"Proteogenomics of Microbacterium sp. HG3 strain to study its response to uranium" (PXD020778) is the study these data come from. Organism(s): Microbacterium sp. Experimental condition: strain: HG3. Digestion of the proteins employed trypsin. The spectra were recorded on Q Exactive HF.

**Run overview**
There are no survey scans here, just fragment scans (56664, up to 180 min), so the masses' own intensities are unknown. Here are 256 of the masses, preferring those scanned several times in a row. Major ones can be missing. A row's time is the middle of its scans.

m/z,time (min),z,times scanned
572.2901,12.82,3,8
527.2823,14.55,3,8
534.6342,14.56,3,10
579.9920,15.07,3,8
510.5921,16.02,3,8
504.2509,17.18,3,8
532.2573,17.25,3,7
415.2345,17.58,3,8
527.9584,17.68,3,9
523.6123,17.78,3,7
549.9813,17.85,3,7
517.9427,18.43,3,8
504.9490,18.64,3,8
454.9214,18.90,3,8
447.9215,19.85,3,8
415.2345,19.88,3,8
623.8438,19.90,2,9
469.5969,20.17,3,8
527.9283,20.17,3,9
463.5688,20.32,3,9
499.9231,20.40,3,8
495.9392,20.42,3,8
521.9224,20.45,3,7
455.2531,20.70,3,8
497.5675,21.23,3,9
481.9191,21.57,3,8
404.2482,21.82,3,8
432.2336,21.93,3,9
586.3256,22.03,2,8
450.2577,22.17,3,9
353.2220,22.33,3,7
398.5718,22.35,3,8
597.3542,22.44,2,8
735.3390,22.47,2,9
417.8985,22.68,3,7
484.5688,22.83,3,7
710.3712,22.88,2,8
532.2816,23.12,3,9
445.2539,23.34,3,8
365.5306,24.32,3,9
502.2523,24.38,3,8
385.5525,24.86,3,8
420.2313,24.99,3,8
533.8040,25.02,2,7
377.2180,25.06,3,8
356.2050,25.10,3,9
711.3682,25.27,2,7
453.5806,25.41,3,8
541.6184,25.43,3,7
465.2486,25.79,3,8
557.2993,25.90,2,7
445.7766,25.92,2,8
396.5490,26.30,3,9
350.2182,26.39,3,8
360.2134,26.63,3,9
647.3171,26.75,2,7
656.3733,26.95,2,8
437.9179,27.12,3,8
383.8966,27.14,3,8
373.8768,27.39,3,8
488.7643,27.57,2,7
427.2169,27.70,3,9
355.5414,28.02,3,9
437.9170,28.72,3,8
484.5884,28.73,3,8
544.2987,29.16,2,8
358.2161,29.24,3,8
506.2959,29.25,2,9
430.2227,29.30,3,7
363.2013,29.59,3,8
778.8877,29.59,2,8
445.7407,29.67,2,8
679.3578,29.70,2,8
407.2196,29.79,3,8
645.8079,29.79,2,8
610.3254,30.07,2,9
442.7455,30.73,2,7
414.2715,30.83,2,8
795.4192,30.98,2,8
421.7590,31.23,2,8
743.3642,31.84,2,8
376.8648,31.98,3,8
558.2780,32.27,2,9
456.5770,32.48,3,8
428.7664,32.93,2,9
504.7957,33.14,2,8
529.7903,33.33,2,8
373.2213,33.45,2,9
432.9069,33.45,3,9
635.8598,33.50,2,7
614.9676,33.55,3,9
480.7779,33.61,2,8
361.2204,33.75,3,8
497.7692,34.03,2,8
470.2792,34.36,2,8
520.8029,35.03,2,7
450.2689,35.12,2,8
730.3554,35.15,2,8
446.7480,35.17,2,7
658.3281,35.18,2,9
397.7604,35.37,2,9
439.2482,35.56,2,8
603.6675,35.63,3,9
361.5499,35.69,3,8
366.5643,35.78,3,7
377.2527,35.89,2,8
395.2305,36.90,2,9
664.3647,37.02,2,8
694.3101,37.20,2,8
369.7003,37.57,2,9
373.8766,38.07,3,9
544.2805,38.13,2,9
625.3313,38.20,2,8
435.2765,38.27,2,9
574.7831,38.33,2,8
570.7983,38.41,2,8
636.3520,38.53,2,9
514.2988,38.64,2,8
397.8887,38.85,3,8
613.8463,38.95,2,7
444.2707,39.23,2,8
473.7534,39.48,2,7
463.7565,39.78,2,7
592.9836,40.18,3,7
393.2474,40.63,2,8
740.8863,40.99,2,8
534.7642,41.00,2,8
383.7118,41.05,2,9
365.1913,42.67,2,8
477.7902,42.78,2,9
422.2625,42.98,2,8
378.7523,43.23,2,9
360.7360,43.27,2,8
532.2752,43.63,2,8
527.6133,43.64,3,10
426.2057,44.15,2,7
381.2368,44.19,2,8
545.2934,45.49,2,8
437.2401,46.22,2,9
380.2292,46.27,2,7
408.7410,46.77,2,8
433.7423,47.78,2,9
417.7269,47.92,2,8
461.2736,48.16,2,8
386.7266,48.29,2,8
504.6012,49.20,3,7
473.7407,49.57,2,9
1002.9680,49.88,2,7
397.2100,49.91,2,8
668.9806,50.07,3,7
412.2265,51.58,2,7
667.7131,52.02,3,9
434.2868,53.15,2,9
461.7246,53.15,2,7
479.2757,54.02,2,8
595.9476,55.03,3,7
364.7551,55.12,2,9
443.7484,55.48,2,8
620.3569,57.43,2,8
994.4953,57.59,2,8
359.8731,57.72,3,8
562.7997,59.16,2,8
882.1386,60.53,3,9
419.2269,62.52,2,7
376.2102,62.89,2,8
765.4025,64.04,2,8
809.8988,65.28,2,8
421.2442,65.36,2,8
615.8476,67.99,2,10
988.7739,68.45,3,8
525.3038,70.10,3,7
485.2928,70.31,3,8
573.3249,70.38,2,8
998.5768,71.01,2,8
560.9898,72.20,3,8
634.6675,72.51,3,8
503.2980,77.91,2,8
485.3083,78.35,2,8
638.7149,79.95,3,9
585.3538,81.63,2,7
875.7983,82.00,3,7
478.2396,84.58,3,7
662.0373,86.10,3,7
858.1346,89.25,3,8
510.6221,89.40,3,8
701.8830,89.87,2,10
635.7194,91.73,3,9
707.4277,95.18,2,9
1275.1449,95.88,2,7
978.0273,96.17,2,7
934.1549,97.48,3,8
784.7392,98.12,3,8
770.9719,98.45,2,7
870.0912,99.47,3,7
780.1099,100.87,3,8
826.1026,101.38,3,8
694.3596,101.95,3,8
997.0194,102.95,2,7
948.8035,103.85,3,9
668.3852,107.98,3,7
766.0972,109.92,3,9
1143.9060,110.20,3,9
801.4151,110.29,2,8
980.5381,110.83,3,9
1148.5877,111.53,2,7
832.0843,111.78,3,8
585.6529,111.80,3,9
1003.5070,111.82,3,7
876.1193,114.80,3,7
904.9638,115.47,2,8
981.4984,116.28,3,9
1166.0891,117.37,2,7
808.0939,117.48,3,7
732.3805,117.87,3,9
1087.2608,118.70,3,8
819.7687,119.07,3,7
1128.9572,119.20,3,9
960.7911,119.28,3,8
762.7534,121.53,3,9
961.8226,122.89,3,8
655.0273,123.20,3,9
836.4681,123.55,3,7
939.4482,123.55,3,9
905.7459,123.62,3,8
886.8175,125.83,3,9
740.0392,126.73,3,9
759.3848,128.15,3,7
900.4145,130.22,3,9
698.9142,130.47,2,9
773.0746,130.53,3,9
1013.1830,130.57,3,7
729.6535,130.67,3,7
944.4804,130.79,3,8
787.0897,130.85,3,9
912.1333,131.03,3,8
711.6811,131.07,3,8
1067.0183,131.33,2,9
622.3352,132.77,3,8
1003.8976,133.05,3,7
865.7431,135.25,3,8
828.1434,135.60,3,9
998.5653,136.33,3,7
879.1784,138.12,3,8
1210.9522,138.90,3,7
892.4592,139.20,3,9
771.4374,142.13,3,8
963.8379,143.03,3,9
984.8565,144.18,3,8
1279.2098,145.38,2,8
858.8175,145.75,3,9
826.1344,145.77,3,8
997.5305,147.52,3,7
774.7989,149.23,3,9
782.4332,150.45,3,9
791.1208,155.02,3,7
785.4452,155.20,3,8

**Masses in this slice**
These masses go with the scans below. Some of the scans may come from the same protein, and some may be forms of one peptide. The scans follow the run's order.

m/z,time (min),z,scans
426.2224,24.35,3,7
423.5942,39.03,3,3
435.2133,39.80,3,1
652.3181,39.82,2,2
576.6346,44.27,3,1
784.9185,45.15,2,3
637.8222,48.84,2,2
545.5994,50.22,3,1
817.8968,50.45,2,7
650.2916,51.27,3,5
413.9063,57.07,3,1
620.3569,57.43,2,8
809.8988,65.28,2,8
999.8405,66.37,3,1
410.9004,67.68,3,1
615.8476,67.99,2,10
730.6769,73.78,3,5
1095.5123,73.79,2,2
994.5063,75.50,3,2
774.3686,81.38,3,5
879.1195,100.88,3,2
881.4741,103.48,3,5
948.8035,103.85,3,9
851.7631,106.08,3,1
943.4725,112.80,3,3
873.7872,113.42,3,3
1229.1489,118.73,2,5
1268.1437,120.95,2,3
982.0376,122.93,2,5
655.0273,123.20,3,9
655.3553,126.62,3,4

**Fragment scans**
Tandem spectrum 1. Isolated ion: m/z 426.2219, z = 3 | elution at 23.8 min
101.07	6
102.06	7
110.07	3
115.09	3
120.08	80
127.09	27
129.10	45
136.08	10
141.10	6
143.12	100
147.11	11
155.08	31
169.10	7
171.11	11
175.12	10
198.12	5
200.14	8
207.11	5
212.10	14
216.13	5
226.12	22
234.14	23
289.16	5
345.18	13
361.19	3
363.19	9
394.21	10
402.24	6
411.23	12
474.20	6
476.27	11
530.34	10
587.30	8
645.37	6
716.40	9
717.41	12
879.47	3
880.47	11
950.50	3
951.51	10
Call: KAPNFDQLESK (0.99)
From: F0F1 ATP synthase subunit beta (atpD, A0ACD4B2A3, Microbacterium maritypicum)
Fragment matches: 147.11: y1, 234.14: y2, 363.19: y3, 476.27: y4, 200.14: b2, 411.23: b4, 129.10: y1-H2O, 216.13: y2-H2O, 345.18: y3-H2O, 587.30: y5-NH3, 394.21: b4-NH3, 474.20: PNFD internal, 101.07: imm(Q), 102.06: imm(E), 120.08: imm(F)

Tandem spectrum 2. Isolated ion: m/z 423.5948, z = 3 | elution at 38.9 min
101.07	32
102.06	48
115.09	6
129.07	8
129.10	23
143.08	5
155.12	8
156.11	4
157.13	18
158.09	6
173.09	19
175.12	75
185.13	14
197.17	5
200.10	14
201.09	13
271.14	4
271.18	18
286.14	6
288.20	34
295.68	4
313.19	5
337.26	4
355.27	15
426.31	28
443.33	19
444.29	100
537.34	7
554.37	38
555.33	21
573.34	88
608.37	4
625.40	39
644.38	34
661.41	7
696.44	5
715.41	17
Call: KLIAQAAEGVLR (0.99)
Fragment matches: 175.12: y1, 288.20: y2, 444.29: y4, 573.34: y5, 644.38: y6, 715.41: y7, 355.27: b3, 426.31: b4, 554.37: b5, 625.40: b6, 696.44: b7, 158.09: y1-NH3, 271.18: y2-NH3, 555.33: y5-H2O, 337.26: b3-H2O, 537.34: b5-NH3, 115.09: AA-CO internal, 143.08: AA internal, 157.13: IA-CO internal, 173.09: AE-CO internal, 185.13: IA internal, 200.10: AQ internal, 201.09: AE internal, 286.14: EGV internal, 313.19: IAQ internal, 101.07: imm(Q), 102.06: imm(E)

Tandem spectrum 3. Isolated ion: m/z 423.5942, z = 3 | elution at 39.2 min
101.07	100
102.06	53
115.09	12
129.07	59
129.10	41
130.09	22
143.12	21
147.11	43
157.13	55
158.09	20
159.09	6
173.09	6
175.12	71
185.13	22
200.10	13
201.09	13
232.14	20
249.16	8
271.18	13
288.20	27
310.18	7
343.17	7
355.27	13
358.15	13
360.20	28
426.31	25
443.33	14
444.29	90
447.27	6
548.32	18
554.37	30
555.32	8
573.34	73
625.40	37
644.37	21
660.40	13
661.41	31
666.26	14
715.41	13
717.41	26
The same precursor as scan 2 and at about the same time. Recurring here: that scan's b5, b6, y1, y2, y4, y5, y6 and y7.
Call: KLIAQAAEGVLR (0.99)
Fragment matches: 175.12: y1, 288.20: y2, 444.29: y4, 573.34: y5, 644.37: y6, 715.41: y7, 355.27: b3, 426.31: b4, 554.37: b5, 625.40: b6, 158.09: y1-NH3, 271.18: y2-NH3, 555.32: y5-H2O, 101.07: imm(Q), 102.06: imm(E)

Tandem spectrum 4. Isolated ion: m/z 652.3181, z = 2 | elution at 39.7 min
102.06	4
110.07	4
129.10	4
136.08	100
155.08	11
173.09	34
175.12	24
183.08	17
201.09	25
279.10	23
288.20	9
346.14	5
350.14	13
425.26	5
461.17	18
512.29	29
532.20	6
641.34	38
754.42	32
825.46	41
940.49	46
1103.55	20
Call: EAYDALESHLR (0.99)
Fragment matches: 175.12: y1, 288.20: y2, 425.26: y3, 512.29: y4, 641.34: y5, 754.42: y6, 825.46: y7, 940.49: y8, 1103.55: y9, 201.09: b2, 183.08: b2-H2O, 346.14: b3-H2O, 461.17: b4-H2O, 532.20: b5-H2O, 102.06: a1, 173.09: a2, 279.10: YD internal, 350.14: AYD internal, 110.07: imm(H), 136.08: imm(Y)

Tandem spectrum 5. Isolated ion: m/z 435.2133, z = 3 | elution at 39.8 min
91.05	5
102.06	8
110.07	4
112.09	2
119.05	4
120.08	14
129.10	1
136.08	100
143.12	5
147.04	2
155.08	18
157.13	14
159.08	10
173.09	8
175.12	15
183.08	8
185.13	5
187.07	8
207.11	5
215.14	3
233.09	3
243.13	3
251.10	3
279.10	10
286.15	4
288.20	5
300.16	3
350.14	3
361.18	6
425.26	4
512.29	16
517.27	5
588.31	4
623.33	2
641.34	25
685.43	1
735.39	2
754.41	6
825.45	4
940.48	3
Same neutral mass as scan 4, in a different charge state and at about the same time. Recurring here: scan 4's y1, y2, y3, y4, y5, y6, y7 and y8.
Call: EAYDALESHLR (0.99)
Fragment matches: 175.12: y1, 288.20: y2, 425.26: y3, 512.29: y4, 641.34: y5, 754.41: y6, 825.45: y7, 940.48: y8, 623.33: y5-H2O, 183.08: b2-H2O, 102.06: a1, 173.09: a2, 157.13: AL-CO internal, 159.08: DA-CO internal, 185.13: AL internal, 187.07: DA internal, 215.14: LE-CO internal, 243.13: LE internal, 251.10: YD-CO internal, 279.10: YD internal, 300.16: DAL internal, 350.14: AYD internal, 110.07: imm(H), 112.09: imm(R-NH3), 136.08: imm(Y)

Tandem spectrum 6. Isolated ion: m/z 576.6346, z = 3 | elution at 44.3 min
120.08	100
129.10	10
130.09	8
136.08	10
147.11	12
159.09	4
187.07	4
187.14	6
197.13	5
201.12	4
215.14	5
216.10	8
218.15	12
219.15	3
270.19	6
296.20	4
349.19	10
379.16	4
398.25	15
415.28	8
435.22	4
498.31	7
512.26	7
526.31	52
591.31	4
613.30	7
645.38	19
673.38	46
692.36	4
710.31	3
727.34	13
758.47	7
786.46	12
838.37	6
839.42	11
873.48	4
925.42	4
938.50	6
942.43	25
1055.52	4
Call: RIQQFLSQNTYMAK (0.99)
From: F0F1 ATP synthase subunit beta (atpD, A0ACD4B2A3, Microbacterium maritypicum)
Fragment matches: 147.11: y1, 218.15: y2, 349.19: y3, 512.26: y4, 613.30: y5, 727.34: y6, 942.43: y8, 1055.52: y9, 270.19: b2, 398.25: b3, 526.31: b4, 673.38: b5, 786.46: b6, 129.10: y1-H2O, 130.09: y1-NH3, 201.12: y2-NH3, 710.31: y6-NH3, 838.37: y7-NH3, 925.42: y8-NH3, 498.31: a4, 645.38: a5, 758.47: a6, 216.10: SQ internal, 379.16: NTY internal, 120.08: imm(F), 136.08: imm(Y)
Probable co-eluting peptide: LTVFTGVSGSGK, 2+, precursor 576.82. Ions: 215.14: b2, 435.22: y5, 591.31: y7, 692.36: y8, 839.42: y9, 938.50: y10

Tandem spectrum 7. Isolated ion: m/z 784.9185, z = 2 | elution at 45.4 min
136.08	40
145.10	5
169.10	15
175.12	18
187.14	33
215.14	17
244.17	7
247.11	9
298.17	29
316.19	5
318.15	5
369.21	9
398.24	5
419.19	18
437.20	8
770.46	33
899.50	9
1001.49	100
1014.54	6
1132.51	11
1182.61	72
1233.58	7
Call: TLTAPADQ[Deamidated]PATAVVGR (0.90)
From: F0F1 ATP synthase subunit beta (atpD, A0ACD4B2A3, Microbacterium maritypicum)
Fragment matches: 175.12: y1, 770.46: y8, 899.50: y9, 1014.54: y10, 1182.61: y12, 215.14: b2, 316.19: b3, 298.17: b3-H2O, 369.21: b4-H2O, 187.14: a2, 169.10: AP internal

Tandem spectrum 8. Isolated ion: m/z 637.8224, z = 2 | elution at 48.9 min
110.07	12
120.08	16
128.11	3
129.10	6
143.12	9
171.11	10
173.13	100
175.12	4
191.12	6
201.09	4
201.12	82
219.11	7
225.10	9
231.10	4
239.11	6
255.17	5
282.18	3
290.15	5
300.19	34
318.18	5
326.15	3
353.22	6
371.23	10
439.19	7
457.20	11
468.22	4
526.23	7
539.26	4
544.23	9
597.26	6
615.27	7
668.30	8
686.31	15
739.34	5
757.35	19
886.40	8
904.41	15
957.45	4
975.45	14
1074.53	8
Call: SIVAFAAASHTEA (0.99)
From: Probable cytosol aminopeptidase (pepA, A0AAJ5VE59, Microbacterium maritypicum)
Fragment matches: 457.20: y4, 544.23: y5, 615.27: y6, 686.31: y7, 757.35: y8, 904.41: y9, 975.45: y10, 1074.53: y11, 201.12: b2, 300.19: b3, 371.23: b4, 201.09: y2-H2O, 439.19: y4-H2O, 526.23: y5-H2O, 597.26: y6-H2O, 668.30: y7-H2O, 739.34: y8-H2O, 886.40: y9-H2O, 957.45: y10-H2O, 282.18: b3-H2O, 353.22: b4-H2O, 173.13: a2, 143.12: VA-CO internal, 171.11: VA internal, 191.12: AF-CO internal, 219.11: AF internal, 225.10: SH internal, 231.10: TE internal, 239.11: HT internal, 290.15: AFA internal, 318.18: VAF internal, 326.15: SHT internal, 110.07: imm(H), 120.08: imm(F)

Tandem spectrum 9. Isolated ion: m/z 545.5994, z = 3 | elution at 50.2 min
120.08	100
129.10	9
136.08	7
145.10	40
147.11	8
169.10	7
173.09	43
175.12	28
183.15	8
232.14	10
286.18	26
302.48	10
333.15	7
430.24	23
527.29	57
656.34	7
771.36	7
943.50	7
Call: TALVFGQM[Oxidation]DEPPGTR (0.99)
From: F0F1 ATP synthase subunit beta (atpD, A0ACD4B2A3, Microbacterium maritypicum)
Fragment matches: 175.12: y1, 430.24: y4, 527.29: y5, 656.34: y6, 771.36: y7, 173.09: b2, 286.18: b3, 145.10: a2, 333.15: FGQ internal, 120.08: imm(F)

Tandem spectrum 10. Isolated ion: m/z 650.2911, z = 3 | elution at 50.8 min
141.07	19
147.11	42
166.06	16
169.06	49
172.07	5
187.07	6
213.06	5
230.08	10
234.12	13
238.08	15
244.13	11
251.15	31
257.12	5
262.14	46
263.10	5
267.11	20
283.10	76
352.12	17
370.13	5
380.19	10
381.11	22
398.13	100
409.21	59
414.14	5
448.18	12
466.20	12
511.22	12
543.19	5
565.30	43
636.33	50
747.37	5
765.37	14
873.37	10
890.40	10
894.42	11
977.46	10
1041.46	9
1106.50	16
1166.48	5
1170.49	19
Call: EGNDLIHEM[Oxidation]EEAGVFDK (0.99)
From: F0F1 ATP synthase subunit beta (atpD, A0ACD4B2A3, Microbacterium maritypicum)
Fragment matches: 147.11: y1, 262.14: y2, 409.21: y3, 565.30: y5, 636.33: y6, 765.37: y7, 894.42: y8, 1041.46: y9, 1170.49: y10, 187.07: b2, 244.13: y2-H2O, 747.37: y7-H2O, 977.46: y9-CH4SO, 1106.50: y10-CH4SO, 169.06: b2-H2O, 283.10: b3-H2O, 398.13: b4-H2O, 511.22: b5-H2O, 890.40: b8-H2O, 1166.48: b10-H2O, 172.07: GN internal, 230.08: ND internal, 251.15: IH internal, 263.10: FD internal, 267.11: HE internal, 380.19: IHE internal, 414.14: HEM[Oxidation] internal, 543.19: HEM[Oxidation]E internal

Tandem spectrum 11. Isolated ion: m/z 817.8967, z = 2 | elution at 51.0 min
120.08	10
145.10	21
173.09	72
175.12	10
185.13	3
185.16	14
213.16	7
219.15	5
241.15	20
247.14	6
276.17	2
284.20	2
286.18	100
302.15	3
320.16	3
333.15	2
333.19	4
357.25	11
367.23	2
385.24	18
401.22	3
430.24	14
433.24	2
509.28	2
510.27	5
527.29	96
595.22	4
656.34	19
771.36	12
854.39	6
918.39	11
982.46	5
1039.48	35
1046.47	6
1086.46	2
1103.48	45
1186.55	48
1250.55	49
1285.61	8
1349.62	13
Same neutral mass as scan 9, in a different charge state. Shared peaks include scan 9's b2, b3, y1, y4, y5, y6 and y7.
Call: TALVFGQM[Oxidation]DEPPGTR (0.99)
From: F0F1 ATP synthase subunit beta (atpD, A0ACD4B2A3, Microbacterium maritypicum)
Fragment matches: 175.12: y1, 276.17: y2, 333.19: y3, 430.24: y4, 527.29: y5, 656.34: y6, 771.36: y7, 918.39: y8, 1046.47: y9, 1103.48: y10, 1250.55: y11, 1349.62: y12, 173.09: b2, 286.18: b3, 385.24: b4, 509.28: y5-H2O, 510.27: y5-NH3, 982.46: y9-CH4SO, 1039.48: y10-CH4SO, 1086.46: y10-NH3, 1186.55: y11-CH4SO, 1285.61: y12-CH4SO, 367.23: b4-H2O, 145.10: a2, 357.25: a4, 185.13: AL internal, 185.16: LV-CO internal, 213.16: LV internal, 219.15: VF-CO internal, 247.14: VF internal, 284.20: ALV internal, 120.08: imm(F)

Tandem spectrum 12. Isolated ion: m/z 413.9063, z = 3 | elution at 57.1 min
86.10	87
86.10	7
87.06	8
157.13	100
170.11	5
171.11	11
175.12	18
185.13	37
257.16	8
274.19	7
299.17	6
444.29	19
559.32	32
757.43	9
Call: AIALNPTDGIVR (0.99)
From: F0F1 ATP synthase subunit beta (atpD, A0ACD4B2A3, Microbacterium maritypicum)
Fragment matches: 175.12: y1, 274.19: y2, 444.29: y4, 559.32: y5, 757.43: y7, 185.13: b2, 257.16: y2-NH3, 157.13: a2, 171.11: GI internal, 299.17: ALN internal, 86.10: imm(L/I), 87.06: imm(N)

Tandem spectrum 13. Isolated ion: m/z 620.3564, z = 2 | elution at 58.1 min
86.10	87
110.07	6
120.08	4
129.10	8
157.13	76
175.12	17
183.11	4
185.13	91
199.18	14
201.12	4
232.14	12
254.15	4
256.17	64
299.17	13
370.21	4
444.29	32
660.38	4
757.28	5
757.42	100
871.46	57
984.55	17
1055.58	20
Same neutral mass as scan 12, in a different charge state. Recurring here: scan 12's b2, y1, y4 and y7.
Call: AIALNPTDGIVR (0.99)
From: F0F1 ATP synthase subunit beta (atpD, A0ACD4B2A3, Microbacterium maritypicum)
Fragment matches: 175.12: y1, 444.29: y4, 757.42: y7, 871.46: y8, 984.55: y9, 1055.58: y10, 185.13: b2, 256.17: b3, 370.21: y7-H2O++, 157.13: a2, 299.17: ALN internal, 86.10: imm(L/I)

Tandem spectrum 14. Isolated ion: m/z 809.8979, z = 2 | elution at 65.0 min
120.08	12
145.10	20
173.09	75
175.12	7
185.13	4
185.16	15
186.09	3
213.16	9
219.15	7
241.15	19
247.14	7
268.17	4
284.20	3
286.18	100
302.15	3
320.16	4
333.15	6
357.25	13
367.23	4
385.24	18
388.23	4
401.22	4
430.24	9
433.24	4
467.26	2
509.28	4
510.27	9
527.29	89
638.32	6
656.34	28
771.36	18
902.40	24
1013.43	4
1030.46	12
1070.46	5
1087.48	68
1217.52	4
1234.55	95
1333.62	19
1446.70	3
Relative to scan 9, this peptide measures about 16.00 Da lighter. Recurring here: scan 9's b2, b3, y1, y4, y5, y6 and y7.
Call: TALVFGQMDEPPGTR (0.99)
From: F0F1 ATP synthase subunit beta (atpD, A0ACD4B2A3, Microbacterium maritypicum)
Fragment matches: 175.12: y1, 430.24: y4, 527.29: y5, 656.34: y6, 771.36: y7, 902.40: y8, 1030.46: y9, 1087.48: y10, 1234.55: y11, 1333.62: y12, 1446.70: y13, 173.09: b2, 286.18: b3, 385.24: b4, 509.28: y5-H2O, 510.27: y5-NH3, 638.32: y6-H2O, 1013.43: y9-NH3, 1070.46: y10-NH3, 1217.52: y11-NH3, 268.17: b3-H2O, 367.23: b4-H2O, 145.10: a2, 357.25: a4, 185.13: AL internal, 185.16: LV-CO internal, 186.09: GQ internal, 213.16: LV internal, 219.15: VF-CO internal, 247.14: VF internal, 284.20: ALV internal, 120.08: imm(F)

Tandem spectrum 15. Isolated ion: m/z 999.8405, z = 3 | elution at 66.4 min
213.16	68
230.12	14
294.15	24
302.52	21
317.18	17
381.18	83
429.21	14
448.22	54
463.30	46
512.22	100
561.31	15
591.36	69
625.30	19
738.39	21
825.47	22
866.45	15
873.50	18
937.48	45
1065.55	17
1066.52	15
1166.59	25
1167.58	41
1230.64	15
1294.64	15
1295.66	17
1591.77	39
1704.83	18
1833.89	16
Call: VLLHQPHGGFGGTSSDIQTQAQLIMSM[Oxidation]K (0.98)
From: ATP-dependent Clp protease proteolytic subunit (NMQ05_07515, A0ACD4B9Y4, Microbacterium maritypicum)
Fragment matches: 294.15: y2, 381.18: y3, 512.22: y4, 625.30: y5, 738.39: y6, 866.45: y7, 937.48: y8, 1065.55: y9, 1166.59: y10, 1294.64: y11, 213.16: b2, 463.30: b4, 591.36: b5, 825.47: b7, 1066.52: b21++, 317.18: y3-CH4SO, 448.22: y4-CH4SO, 561.31: y5-CH4SO, 1591.77: y14-H2O, 429.21: QTQA internal

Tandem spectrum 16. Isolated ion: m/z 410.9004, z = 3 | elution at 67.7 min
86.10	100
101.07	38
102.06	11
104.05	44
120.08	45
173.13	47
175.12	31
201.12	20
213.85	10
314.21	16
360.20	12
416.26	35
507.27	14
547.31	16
Call: TVLIQEMIQR (0.99)
From: F0F1 ATP synthase subunit beta (atpD, A0ACD4B2A3, Microbacterium maritypicum)
Fragment matches: 175.12: y1, 416.26: y3, 547.31: y4, 201.12: b2, 314.21: b3, 173.13: a2, 86.10: imm(L/I), 101.07: imm(Q), 102.06: imm(E), 104.05: imm(M)

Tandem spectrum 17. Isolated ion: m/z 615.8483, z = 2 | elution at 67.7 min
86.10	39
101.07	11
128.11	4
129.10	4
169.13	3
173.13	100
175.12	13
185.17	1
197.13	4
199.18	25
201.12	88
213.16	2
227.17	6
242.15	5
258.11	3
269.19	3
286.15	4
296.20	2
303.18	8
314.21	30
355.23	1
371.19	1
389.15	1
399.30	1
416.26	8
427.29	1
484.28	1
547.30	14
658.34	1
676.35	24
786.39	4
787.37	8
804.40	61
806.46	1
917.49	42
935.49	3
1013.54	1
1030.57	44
Same neutral mass as scan 16, in a different charge state and at about the same time. The peaks in common include that scan's b2, b3, y1, y3 and y4.
Call: TVLIQEMIQR (0.99)
From: F0F1 ATP synthase subunit beta (atpD, A0ACD4B2A3, Microbacterium maritypicum)
Fragment matches: 175.12: y1, 303.18: y2, 416.26: y3, 547.30: y4, 676.35: y5, 804.40: y6, 917.49: y7, 1030.57: y8, 201.12: b2, 314.21: b3, 427.29: b4, 286.15: y2-NH3, 658.34: y5-H2O, 786.39: y6-H2O, 787.37: y6-NH3, 1013.54: y8-NH3, 296.20: b3-H2O, 173.13: a2, 399.30: a4, 185.17: VL-CO internal, 199.18: LI-CO internal, 213.16: VL internal, 227.17: LI internal, 242.15: IQ internal, 258.11: QE internal, 355.23: LIQ internal, 371.19: IQE internal, 389.15: QEM internal, 484.28: LIQE internal, 86.10: imm(L/I), 101.07: imm(Q)

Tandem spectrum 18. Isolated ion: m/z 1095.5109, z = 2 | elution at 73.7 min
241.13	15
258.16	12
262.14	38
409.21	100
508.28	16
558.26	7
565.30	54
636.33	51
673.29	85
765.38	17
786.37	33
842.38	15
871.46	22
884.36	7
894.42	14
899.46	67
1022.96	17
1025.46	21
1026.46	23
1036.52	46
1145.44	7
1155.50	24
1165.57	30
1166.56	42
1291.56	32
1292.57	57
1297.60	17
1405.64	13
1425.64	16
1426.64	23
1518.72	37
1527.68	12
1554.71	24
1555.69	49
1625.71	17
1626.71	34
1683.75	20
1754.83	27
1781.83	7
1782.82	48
Relative to scan 10, the neutral mass is about 241.16 Da heavier. Recurring here: scan 10's y2, y3, y5, y6, y7 and y8.
Call: TREGNDLIHEMEEAGVFDK (0.99)
From: F0F1 ATP synthase subunit beta (atpD, A0ACD4B2A3, Microbacterium maritypicum)
Fragment matches: 262.14: y2, 409.21: y3, 508.28: y4, 565.30: y5, 636.33: y6, 765.38: y7, 894.42: y8, 1025.46: y9, 1291.56: y11, 258.16: b2, 558.26: b5, 673.29: b6, 786.37: b7, 899.46: b8, 1036.52: b9, 1165.57: b10, 1425.64: b12, 1625.71: b14, 1781.83: b16, 241.13: b2-NH3, 871.46: a8, 1026.46: y9 isotope, 1426.64: b12 isotope

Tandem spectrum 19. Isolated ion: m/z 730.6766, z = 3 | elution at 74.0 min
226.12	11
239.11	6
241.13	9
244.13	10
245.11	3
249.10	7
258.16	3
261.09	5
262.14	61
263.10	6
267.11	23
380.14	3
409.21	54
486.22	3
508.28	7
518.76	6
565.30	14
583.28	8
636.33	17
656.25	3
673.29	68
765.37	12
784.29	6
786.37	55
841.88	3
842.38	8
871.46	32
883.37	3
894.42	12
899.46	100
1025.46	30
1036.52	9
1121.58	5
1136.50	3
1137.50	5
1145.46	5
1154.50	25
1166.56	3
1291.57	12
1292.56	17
The same neutral mass as scan 18, at another charge and at about the same time. Shared peaks include scan 18's y3, y4, y5, y6, y7, y8, y9 and y11.
Call: TREGNDLIHEMEEAGVFDK (0.99)
From: F0F1 ATP synthase subunit beta (atpD, A0ACD4B2A3, Microbacterium maritypicum)
Fragment matches: 262.14: y2, 409.21: y3, 508.28: y4, 565.30: y5, 636.33: y6, 765.37: y7, 894.42: y8, 1025.46: y9, 1154.50: y10, 1291.57: y11, 258.16: b2, 673.29: b6, 786.37: b7, 899.46: b8, 1036.52: b9, 518.76: b9++, 583.28: b10++, 841.88: b15++, 244.13: y2-H2O, 245.11: y2-NH3, 241.13: b2-NH3, 871.46: a8, 239.11: HE-CO internal, 249.10: HE-H2O internal, 261.09: EM internal, 263.10: FD internal, 267.11: HE internal

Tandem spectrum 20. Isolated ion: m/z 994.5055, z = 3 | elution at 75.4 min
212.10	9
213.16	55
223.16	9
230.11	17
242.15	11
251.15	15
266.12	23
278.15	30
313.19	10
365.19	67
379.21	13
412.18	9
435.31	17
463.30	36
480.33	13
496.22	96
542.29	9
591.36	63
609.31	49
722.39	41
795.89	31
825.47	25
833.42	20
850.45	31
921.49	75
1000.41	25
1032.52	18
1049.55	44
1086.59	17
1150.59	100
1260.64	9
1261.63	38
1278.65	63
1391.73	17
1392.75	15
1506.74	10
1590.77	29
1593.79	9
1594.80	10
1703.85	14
Relative to scan 15, the neutral mass is about 16.01 Da lighter. Recurring here: scan 15's b2, b4, b5 and b7. Moved by the same mass: scan 15's y3 to 365.19, y4 to 496.22, y5 to 609.31, y6 to 722.39, y7 to 850.45.
Call: VLLHQPHGGFGGTSSDIQTQAQLIMSMK (0.99)
From: ATP-dependent Clp protease proteolytic subunit (NMQ05_07515, A0ACD4B9Y4, Microbacterium maritypicum)
Fragment matches: 278.15: y2, 365.19: y3, 496.22: y4, 609.31: y5, 722.39: y6, 850.45: y7, 921.49: y8, 1049.55: y9, 1150.59: y10, 1278.65: y11, 1391.73: y12, 1593.79: y14, 213.16: b2, 463.30: b4, 591.36: b5, 825.47: b7, 1086.59: b10, 1590.77: b16, 795.89: b16++, 1703.85: b17, 833.42: y7-NH3, 1032.52: y9-NH3, 1260.64: y11-H2O, 1261.63: y11-NH3, 435.31: a4, 212.10: QT-H2O internal, 223.16: LH-CO internal, 230.11: QT internal, 242.15: IQ internal, 251.15: LH internal, 266.12: HQ internal, 313.19: AQL internal, 379.21: LHQ internal, 1594.80: y14 isotope

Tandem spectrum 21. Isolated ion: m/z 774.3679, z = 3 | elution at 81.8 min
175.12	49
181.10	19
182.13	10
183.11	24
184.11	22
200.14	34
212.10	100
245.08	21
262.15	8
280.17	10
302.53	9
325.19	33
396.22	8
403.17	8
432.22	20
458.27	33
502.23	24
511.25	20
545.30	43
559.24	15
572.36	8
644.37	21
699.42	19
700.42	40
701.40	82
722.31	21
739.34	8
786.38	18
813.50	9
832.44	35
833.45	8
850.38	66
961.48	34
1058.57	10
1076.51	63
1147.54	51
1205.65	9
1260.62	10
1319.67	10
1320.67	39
Call: M[Oxidation]PSAVGYQPNLADEMGVLQER (0.99)
From: F0F1 ATP synthase subunit beta (atpD, A0ACD4B2A3, Microbacterium maritypicum)
Fragment matches: 175.12: y1, 432.22: y3, 545.30: y4, 644.37: y5, 701.40: y6, 832.44: y7, 961.48: y8, 1076.51: y9, 1147.54: y10, 1260.62: y11, 403.17: b4, 502.23: b5, 559.24: b6, 722.31: b7, 850.38: b8, 181.10: b2-CH4SO, 786.38: b8-CH4SO, 184.11: PN-CO internal, 212.10: PN internal, 245.08: DE internal, 325.19: PNL internal, 396.22: PNLA internal, 511.25: PNLAD internal

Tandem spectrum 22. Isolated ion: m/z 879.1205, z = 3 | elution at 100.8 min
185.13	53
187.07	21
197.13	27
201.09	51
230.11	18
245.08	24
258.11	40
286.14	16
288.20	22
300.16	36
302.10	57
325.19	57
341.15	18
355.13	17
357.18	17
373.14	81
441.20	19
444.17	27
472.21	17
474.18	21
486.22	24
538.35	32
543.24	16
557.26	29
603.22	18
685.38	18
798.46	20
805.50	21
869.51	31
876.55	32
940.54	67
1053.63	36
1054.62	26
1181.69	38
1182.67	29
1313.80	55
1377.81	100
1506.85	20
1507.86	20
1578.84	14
Call: ALDGEAVDESAAEPVQLAALM[Oxidation]HLLR (0.75) or ALDGEAVEESAGEPVQLAALM[Oxidation]HLLR (0.20)
The fragments do not clearly separate these candidates.
Fragment matches, taking the likeliest candidate: 288.20: y2, 538.35: y4, 685.38: y5, 798.46: y6, 869.51: y7, 940.54: y8, 1053.63: y9, 1181.69: y10, 1377.81: y12, 1506.85: y13, 185.13: b2, 300.16: b3, 357.18: b4, 486.22: b5, 557.26: b6, 805.50: y7-CH4SO, 876.55: y8-CH4SO, 1313.80: y12-CH4SO, 187.07: GE internal, 197.13: PV internal, 201.09: EA internal, 230.11: SAA internal, 245.08: DE internal, 258.11: GEA internal, 286.14: LDG internal, 302.10: DGE internal, 325.19: PVQ internal, 373.14: DGEA internal, 1507.86: y13 isotope

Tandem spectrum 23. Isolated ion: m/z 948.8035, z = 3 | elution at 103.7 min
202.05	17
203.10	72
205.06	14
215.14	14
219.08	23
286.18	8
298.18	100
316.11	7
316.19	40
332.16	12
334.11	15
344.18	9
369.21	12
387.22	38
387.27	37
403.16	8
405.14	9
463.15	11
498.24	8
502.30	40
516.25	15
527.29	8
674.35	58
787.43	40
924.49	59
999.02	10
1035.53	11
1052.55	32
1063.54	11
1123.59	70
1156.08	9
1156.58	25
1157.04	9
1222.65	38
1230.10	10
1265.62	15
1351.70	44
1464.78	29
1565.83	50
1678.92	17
Call: TTIAM[Oxidation]GEESTEITLEVAQHLGDDLVR (0.99)
From: F0F1 ATP synthase subunit beta (atpD, A0ACD4B2A3, Microbacterium maritypicum)
Fragment matches: 387.27: y3, 502.30: y4, 674.35: y6, 787.43: y7, 924.49: y8, 1052.55: y9, 1123.59: y10, 1222.65: y11, 1351.70: y12, 1464.78: y13, 1565.83: y14, 1678.92: y15, 1156.08: y21++, 203.10: b2, 316.19: b3, 387.22: b4, 1035.53: y9-NH3, 298.18: b3-H2O, 369.21: b4-H2O, 516.25: b5-H2O, 205.06: M[Oxidation]G internal, 215.14: TI internal, 219.08: AM[Oxidation] internal, 286.18: TIA internal, 316.11: GEE internal, 332.16: IAM[Oxidation] internal, 334.11: M[Oxidation]GE internal, 344.18: TEI internal, 405.14: AM[Oxidation]GE internal, 463.15: M[Oxidation]GEE internal

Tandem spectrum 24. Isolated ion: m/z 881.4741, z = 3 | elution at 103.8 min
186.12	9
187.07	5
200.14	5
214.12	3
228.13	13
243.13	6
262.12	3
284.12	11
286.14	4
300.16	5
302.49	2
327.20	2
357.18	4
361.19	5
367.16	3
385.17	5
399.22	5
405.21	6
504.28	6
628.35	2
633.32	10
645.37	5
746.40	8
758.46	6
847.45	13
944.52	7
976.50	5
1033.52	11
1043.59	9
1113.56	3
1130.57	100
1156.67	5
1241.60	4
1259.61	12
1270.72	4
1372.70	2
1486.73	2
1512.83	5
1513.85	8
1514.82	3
Call: GKVFNVIGEVLNLEPGETIEVTER (0.99)
From: F0F1 ATP synthase subunit beta (atpD, A0ACD4B2A3, Microbacterium maritypicum)
Fragment matches: 405.21: y3, 504.28: y4, 633.32: y5, 746.40: y6, 847.45: y7, 976.50: y8, 1033.52: y9, 1130.57: y10, 1259.61: y11, 1372.70: y12, 1486.73: y13, 186.12: b2, 645.37: b6, 758.46: b7, 944.52: b9, 1043.59: b10, 1156.67: b11, 1270.72: b12, 1512.83: b14, 1241.60: y11-H2O, 628.35: b6-NH3, 187.07: GE internal, 200.14: LN-CO internal, 214.12: NV internal, 228.13: LN internal, 243.13: LE internal, 262.12: FN internal, 284.12: EPG internal, 286.14: GEV internal, 300.16: IGE internal, 327.20: NVI internal, 357.18: NLE internal, 361.19: VFN internal, 385.17: PGET internal, 399.22: VIGE internal

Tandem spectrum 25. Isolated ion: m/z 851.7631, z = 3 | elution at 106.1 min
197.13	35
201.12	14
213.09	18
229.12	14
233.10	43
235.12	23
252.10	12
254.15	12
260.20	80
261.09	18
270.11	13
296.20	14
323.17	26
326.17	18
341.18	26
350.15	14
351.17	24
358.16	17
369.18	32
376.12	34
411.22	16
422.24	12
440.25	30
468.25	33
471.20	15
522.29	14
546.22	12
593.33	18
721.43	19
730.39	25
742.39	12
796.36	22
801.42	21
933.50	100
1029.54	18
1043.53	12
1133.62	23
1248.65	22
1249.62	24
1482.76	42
Call: VN[Deamidated]GPVVDIEFPHDSIPDIYNALK (0.85)
From: F0F1 ATP synthase subunit beta (atpD, A0ACD4B2A3, Microbacterium maritypicum)
Fragment matches: 260.20: y2, 721.43: y6, 933.50: y8, 1133.62: y10, 1248.65: y11, 1482.76: y13, 1043.53: y18++, 369.18: b4, 468.25: b5, 351.17: b4-H2O, 341.18: a4, 440.25: a5, 254.15: GPV internal, 270.11: N[Deamidated]GP internal, 296.20: PVV internal, 326.17: IPD internal, 350.15: PHD internal, 358.16: DIE internal, 411.22: PVVD internal

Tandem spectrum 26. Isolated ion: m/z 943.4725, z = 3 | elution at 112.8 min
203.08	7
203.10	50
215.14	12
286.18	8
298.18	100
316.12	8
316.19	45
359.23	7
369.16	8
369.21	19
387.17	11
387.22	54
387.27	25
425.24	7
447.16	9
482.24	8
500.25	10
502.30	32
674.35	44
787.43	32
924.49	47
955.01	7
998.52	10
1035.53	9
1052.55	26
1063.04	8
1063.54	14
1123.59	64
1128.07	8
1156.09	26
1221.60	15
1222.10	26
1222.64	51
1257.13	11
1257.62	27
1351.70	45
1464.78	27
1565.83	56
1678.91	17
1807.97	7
Relative to scan 23, the neutral mass is about 15.99 Da lighter. Shared peaks include that scan's y8, y9, y10, y12, y13, y14, y15 and y21++.
Call: TTIAMGEESTEITLEVAQHLGDDLVR (0.99)
From: F0F1 ATP synthase subunit beta (atpD, A0ACD4B2A3, Microbacterium maritypicum)
Fragment matches: 387.27: y3, 502.30: y4, 674.35: y6, 787.43: y7, 924.49: y8, 1052.55: y9, 1123.59: y10, 1351.70: y12, 1464.78: y13, 1565.83: y14, 1678.91: y15, 1807.97: y16, 955.01: y17++, 998.52: y18++, 1063.04: y19++, 1156.09: y21++, 1221.60: y22++, 1257.13: y23++, 203.10: b2, 316.19: b3, 387.22: b4, 1035.53: y9-NH3, 298.18: b3-H2O, 369.21: b4-H2O, 500.25: b5-H2O, 359.23: a4, 203.08: AM internal, 215.14: TI internal, 286.18: TIA internal, 316.12: GEE internal, 1063.54: y19++ isotope, 1222.10: y22++ isotope

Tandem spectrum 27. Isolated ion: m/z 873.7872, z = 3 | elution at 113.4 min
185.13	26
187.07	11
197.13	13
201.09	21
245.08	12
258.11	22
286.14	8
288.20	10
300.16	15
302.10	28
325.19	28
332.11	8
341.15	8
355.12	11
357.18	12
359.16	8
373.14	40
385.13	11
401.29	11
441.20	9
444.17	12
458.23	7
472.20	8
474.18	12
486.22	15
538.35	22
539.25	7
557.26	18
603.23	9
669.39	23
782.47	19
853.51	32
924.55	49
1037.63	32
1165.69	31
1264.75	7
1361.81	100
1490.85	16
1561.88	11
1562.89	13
Call: ALDGEAVDESAAEPVQLAALMHLLR (0.95) or ALDGEAVEESAGEPVQLAALMHLLR (0.05)
The fragments do not clearly separate these candidates.
Fragment matches, taking the likeliest candidate: 288.20: y2, 401.29: y3, 538.35: y4, 669.39: y5, 782.47: y6, 853.51: y7, 924.55: y8, 1037.63: y9, 1165.69: y10, 1264.75: y11, 1361.81: y12, 1490.85: y13, 1561.88: y14, 185.13: b2, 300.16: b3, 357.18: b4, 486.22: b5, 557.26: b6, 539.25: b6-H2O, 458.23: a5, 187.07: GE internal, 197.13: PV internal, 201.09: EA internal, 245.08: DE internal, 258.11: GEA internal, 286.14: LDG internal, 302.10: DGE internal, 325.19: PVQ internal, 332.11: DES internal, 359.16: ESAA internal, 373.14: DGEA internal, 1562.89: y14 isotope

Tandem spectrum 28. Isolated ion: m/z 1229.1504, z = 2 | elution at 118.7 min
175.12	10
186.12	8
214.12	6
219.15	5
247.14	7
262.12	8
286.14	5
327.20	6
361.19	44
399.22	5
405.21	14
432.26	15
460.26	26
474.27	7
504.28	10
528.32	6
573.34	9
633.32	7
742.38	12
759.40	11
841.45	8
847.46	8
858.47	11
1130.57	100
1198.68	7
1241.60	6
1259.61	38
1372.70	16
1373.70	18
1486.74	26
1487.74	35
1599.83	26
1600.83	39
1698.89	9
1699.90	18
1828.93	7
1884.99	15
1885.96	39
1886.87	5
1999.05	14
Against scan 24, the neutral mass is about 185.11 Da lighter. The peaks in common include scan 24's y3, y4, y5, y7, y10, y11, y12 and y13. Shifted by that mass: scan 24's b6 to 460.26 (b4 here), b7 to 573.34 (b5 here), b9 to 759.40 (b7 here), b10 to 858.47 (b8 here).
Call: VFNVIGEVLNLEPGETIEVTER (0.99)
From: F0F1 ATP synthase subunit beta (atpD, A0ACD4B2A3, Microbacterium maritypicum)
Fragment matches: 175.12: y1, 405.21: y3, 504.28: y4, 633.32: y5, 847.46: y7, 1130.57: y10, 1259.61: y11, 1372.70: y12, 1486.74: y13, 1599.83: y14, 1698.89: y15, 247.14: b2, 361.19: b3, 460.26: b4, 573.34: b5, 759.40: b7, 858.47: b8, 1198.68: b11, 1241.60: y11-H2O, 742.38: b7-NH3, 841.45: b8-NH3, 219.15: a2, 432.26: a4, 186.12: NV-CO internal, 214.12: NV internal, 262.12: FN internal, 286.14: GEV internal, 327.20: NVI internal, 399.22: VIGE internal, 474.27: FNVI internal, 1373.70: y12 isotope, 1487.74: y13 isotope, 1600.83: y14 isotope, 1699.90: y15 isotope

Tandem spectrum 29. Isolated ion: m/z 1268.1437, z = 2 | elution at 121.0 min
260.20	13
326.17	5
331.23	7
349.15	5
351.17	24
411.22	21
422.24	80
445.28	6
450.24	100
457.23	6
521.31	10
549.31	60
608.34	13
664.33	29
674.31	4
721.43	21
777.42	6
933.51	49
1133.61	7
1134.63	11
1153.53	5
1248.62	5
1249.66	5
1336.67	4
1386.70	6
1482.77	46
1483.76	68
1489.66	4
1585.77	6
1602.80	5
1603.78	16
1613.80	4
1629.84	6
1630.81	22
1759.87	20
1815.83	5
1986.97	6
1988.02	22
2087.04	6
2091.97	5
Compared with scan 25, this peptide measures about 17.99 Da lighter. Recurring here: that scan's y2, y6, y8, y10 and y13.
Call: VN[Ammonia-loss]GPVVDIEFPHDSIPDIYNALK (0.70)
From: F0F1 ATP synthase subunit beta (atpD, A0ACD4B2A3, Microbacterium maritypicum), if the peptide is right
Fragment matches: 260.20: y2, 331.23: y3, 445.28: y4, 608.34: y5, 721.43: y6, 933.51: y8, 1133.61: y10, 1482.77: y13, 1629.84: y14, 1986.97: y17, 351.17: b4, 450.24: b5, 549.31: b6, 664.33: b7, 777.42: b8, 1602.80: b15, 1585.77: b15-NH3, 422.24: a5, 521.31: a6, 326.17: IPD internal, 349.15: YNA internal, 411.22: PVVD internal, 457.23: VDIE internal, 674.31: PDIYNA internal, 1483.76: y13 isotope

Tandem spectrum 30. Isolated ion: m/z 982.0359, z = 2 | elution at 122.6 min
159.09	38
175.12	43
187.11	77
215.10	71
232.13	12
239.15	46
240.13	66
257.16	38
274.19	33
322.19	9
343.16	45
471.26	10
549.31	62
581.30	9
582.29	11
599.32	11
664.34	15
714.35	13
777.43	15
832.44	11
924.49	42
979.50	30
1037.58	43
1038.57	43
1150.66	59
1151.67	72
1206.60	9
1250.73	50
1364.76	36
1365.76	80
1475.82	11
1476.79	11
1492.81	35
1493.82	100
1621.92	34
Call: DVQKQDVLLFIDNIFR (0.99)
From: F0F1 ATP synthase subunit beta (atpD, A0ACD4B2A3, Microbacterium maritypicum)
Fragment matches: 175.12: y1, 322.19: y2, 549.31: y4, 664.34: y5, 777.43: y6, 924.49: y7, 1037.58: y8, 1150.66: y9, 1364.76: y11, 1492.81: y12, 215.10: b2, 343.16: b3, 471.26: b4, 599.32: b5, 714.35: b6, 581.30: b5-H2O, 582.29: b5-NH3, 187.11: a2, 257.16: QK internal, 1151.67: y9 isotope

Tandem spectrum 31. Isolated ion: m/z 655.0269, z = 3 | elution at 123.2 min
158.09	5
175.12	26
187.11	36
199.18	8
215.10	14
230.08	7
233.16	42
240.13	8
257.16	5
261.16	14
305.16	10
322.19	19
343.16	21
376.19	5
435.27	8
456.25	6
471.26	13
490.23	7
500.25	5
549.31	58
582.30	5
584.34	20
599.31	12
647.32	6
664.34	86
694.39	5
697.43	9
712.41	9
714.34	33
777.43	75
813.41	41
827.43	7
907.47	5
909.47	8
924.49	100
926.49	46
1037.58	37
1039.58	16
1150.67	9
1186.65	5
The same neutral mass as scan 30, at another charge. Shared peaks include that scan's y1, y2, y4, y5, y6, y7, y8 and y9.
Call: DVQKQDVLLFIDNIFR (0.99)
From: F0F1 ATP synthase subunit beta (atpD, A0ACD4B2A3, Microbacterium maritypicum)
Fragment matches: 175.12: y1, 322.19: y2, 435.27: y3, 549.31: y4, 664.34: y5, 777.43: y6, 924.49: y7, 1037.58: y8, 1150.67: y9, 215.10: b2, 343.16: b3, 471.26: b4, 599.31: b5, 714.34: b6, 813.41: b7, 926.49: b8, 1039.58: b9, 1186.65: b10, 158.09: y1-NH3, 305.16: y2-NH3, 647.32: y5-NH3, 907.47: y7-NH3, 909.47: b8-NH3, 187.11: a2, 230.08: DN internal, 233.16: LF-CO internal, 257.16: QK internal, 261.16: LF internal, 376.19: FID internal, 456.25: QDVL internal, 490.23: FIDN internal, 500.25: QKQD internal

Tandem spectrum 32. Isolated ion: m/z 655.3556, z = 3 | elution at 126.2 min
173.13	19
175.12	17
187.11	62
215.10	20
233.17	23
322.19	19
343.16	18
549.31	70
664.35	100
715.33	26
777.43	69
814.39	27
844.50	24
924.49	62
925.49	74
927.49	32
Relative to scan 31, the neutral mass is about 0.99 Da heavier. The peaks in common include that scan's b2, b3, y1, y2, y4, y5, y6 and y7. Moved by the same mass: that scan's b6 to 715.33, b7 to 814.39, b8 to 927.49.
Call: DVQKQ[Deamidated]DVLLFIDNIFR (0.75) or DVQ[Deamidated]KQDVLLFIDNIFR (0.15)
The peaks do not settle the modification site.
From: F0F1 ATP synthase subunit beta (atpD, A0ACD4B2A3, Microbacterium maritypicum)
Fragment matches, taking the likeliest candidate: 175.12: y1, 322.19: y2, 549.31: y4, 664.35: y5, 777.43: y6, 924.49: y7, 215.10: b2, 343.16: b3, 715.33: b6, 814.39: b7, 927.49: b8, 187.11: a2

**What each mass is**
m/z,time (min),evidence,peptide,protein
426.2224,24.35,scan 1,KAPNFDQLESK,atpD
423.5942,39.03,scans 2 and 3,KLIAQAAEGVLR,-
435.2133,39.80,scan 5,EAYDALESHLR,-
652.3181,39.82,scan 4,EAYDALESHLR,-
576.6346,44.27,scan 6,RIQQFLSQNTYMAK,atpD
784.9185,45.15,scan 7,TLTAPADQ[Deamidated]PATAVVGR,atpD
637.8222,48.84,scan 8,SIVAFAAASHTEA,pepA
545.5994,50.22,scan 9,TALVFGQM[Oxidation]DEPPGTR,atpD
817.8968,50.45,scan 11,TALVFGQM[Oxidation]DEPPGTR,atpD
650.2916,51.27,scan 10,EGNDLIHEM[Oxidation]EEAGVFDK,atpD
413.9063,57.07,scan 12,AIALNPTDGIVR,atpD
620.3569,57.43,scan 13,AIALNPTDGIVR,atpD
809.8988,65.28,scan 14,TALVFGQMDEPPGTR,atpD
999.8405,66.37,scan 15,VLLHQPHGGFGGTSSDIQTQAQLIMSM[Oxidation]K,ATP-dependent Clp protease proteolytic subunit (A0ACD4B9Y4)
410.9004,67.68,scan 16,TVLIQEMIQR,atpD
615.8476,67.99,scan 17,TVLIQEMIQR,atpD
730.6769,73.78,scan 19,TREGNDLIHEMEEAGVFDK,atpD
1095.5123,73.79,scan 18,TREGNDLIHEMEEAGVFDK,atpD
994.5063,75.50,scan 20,VLLHQPHGGFGGTSSDIQTQAQLIMSMK,ATP-dependent Clp protease proteolytic subunit (A0ACD4B9Y4)
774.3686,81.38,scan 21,M[Oxidation]PSAVGYQPNLADEMGVLQER,atpD
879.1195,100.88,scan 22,ALDGEAVDESAAEPVQLAALM[Oxidation]HLLR (uncertain),-
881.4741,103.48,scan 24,GKVFNVIGEVLNLEPGETIEVTER,atpD
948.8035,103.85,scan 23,TTIAM[Oxidation]GEESTEITLEVAQHLGDDLVR,atpD
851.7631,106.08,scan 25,VN[Deamidated]GPVVDIEFPHDSIPDIYNALK,atpD
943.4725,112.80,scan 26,TTIAMGEESTEITLEVAQHLGDDLVR,atpD
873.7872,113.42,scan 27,ALDGEAVDESAAEPVQLAALMHLLR,-
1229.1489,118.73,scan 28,VFNVIGEVLNLEPGETIEVTER,atpD
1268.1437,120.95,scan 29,VN[Ammonia-loss]GPVVDIEFPHDSIPDIYNALK (uncertain),"atpD, if the peptide is right"
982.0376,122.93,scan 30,DVQKQDVLLFIDNIFR,atpD
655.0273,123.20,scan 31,DVQKQDVLLFIDNIFR,atpD
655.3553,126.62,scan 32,DVQKQ[Deamidated]DVLLFIDNIFR (site uncertain),atpD

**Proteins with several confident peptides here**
- Scans 1, 6, 7, 9, 10, 11, 12, 13, 14, 16, 17, 18, 19, 21, 23, 24, 25, 26, 28, 30, 31 and 32: 14 peptides of F0F1 ATP synthase subunit beta (atpD, A0ACD4B2A3, Microbacterium maritypicum). These scans cover residues 2-17, 21-81, 102-125, 131-141, 175-184, 202-235, 251-266, 281-301 and 415-428 of its 484 residues. Scan 29 may belong here too.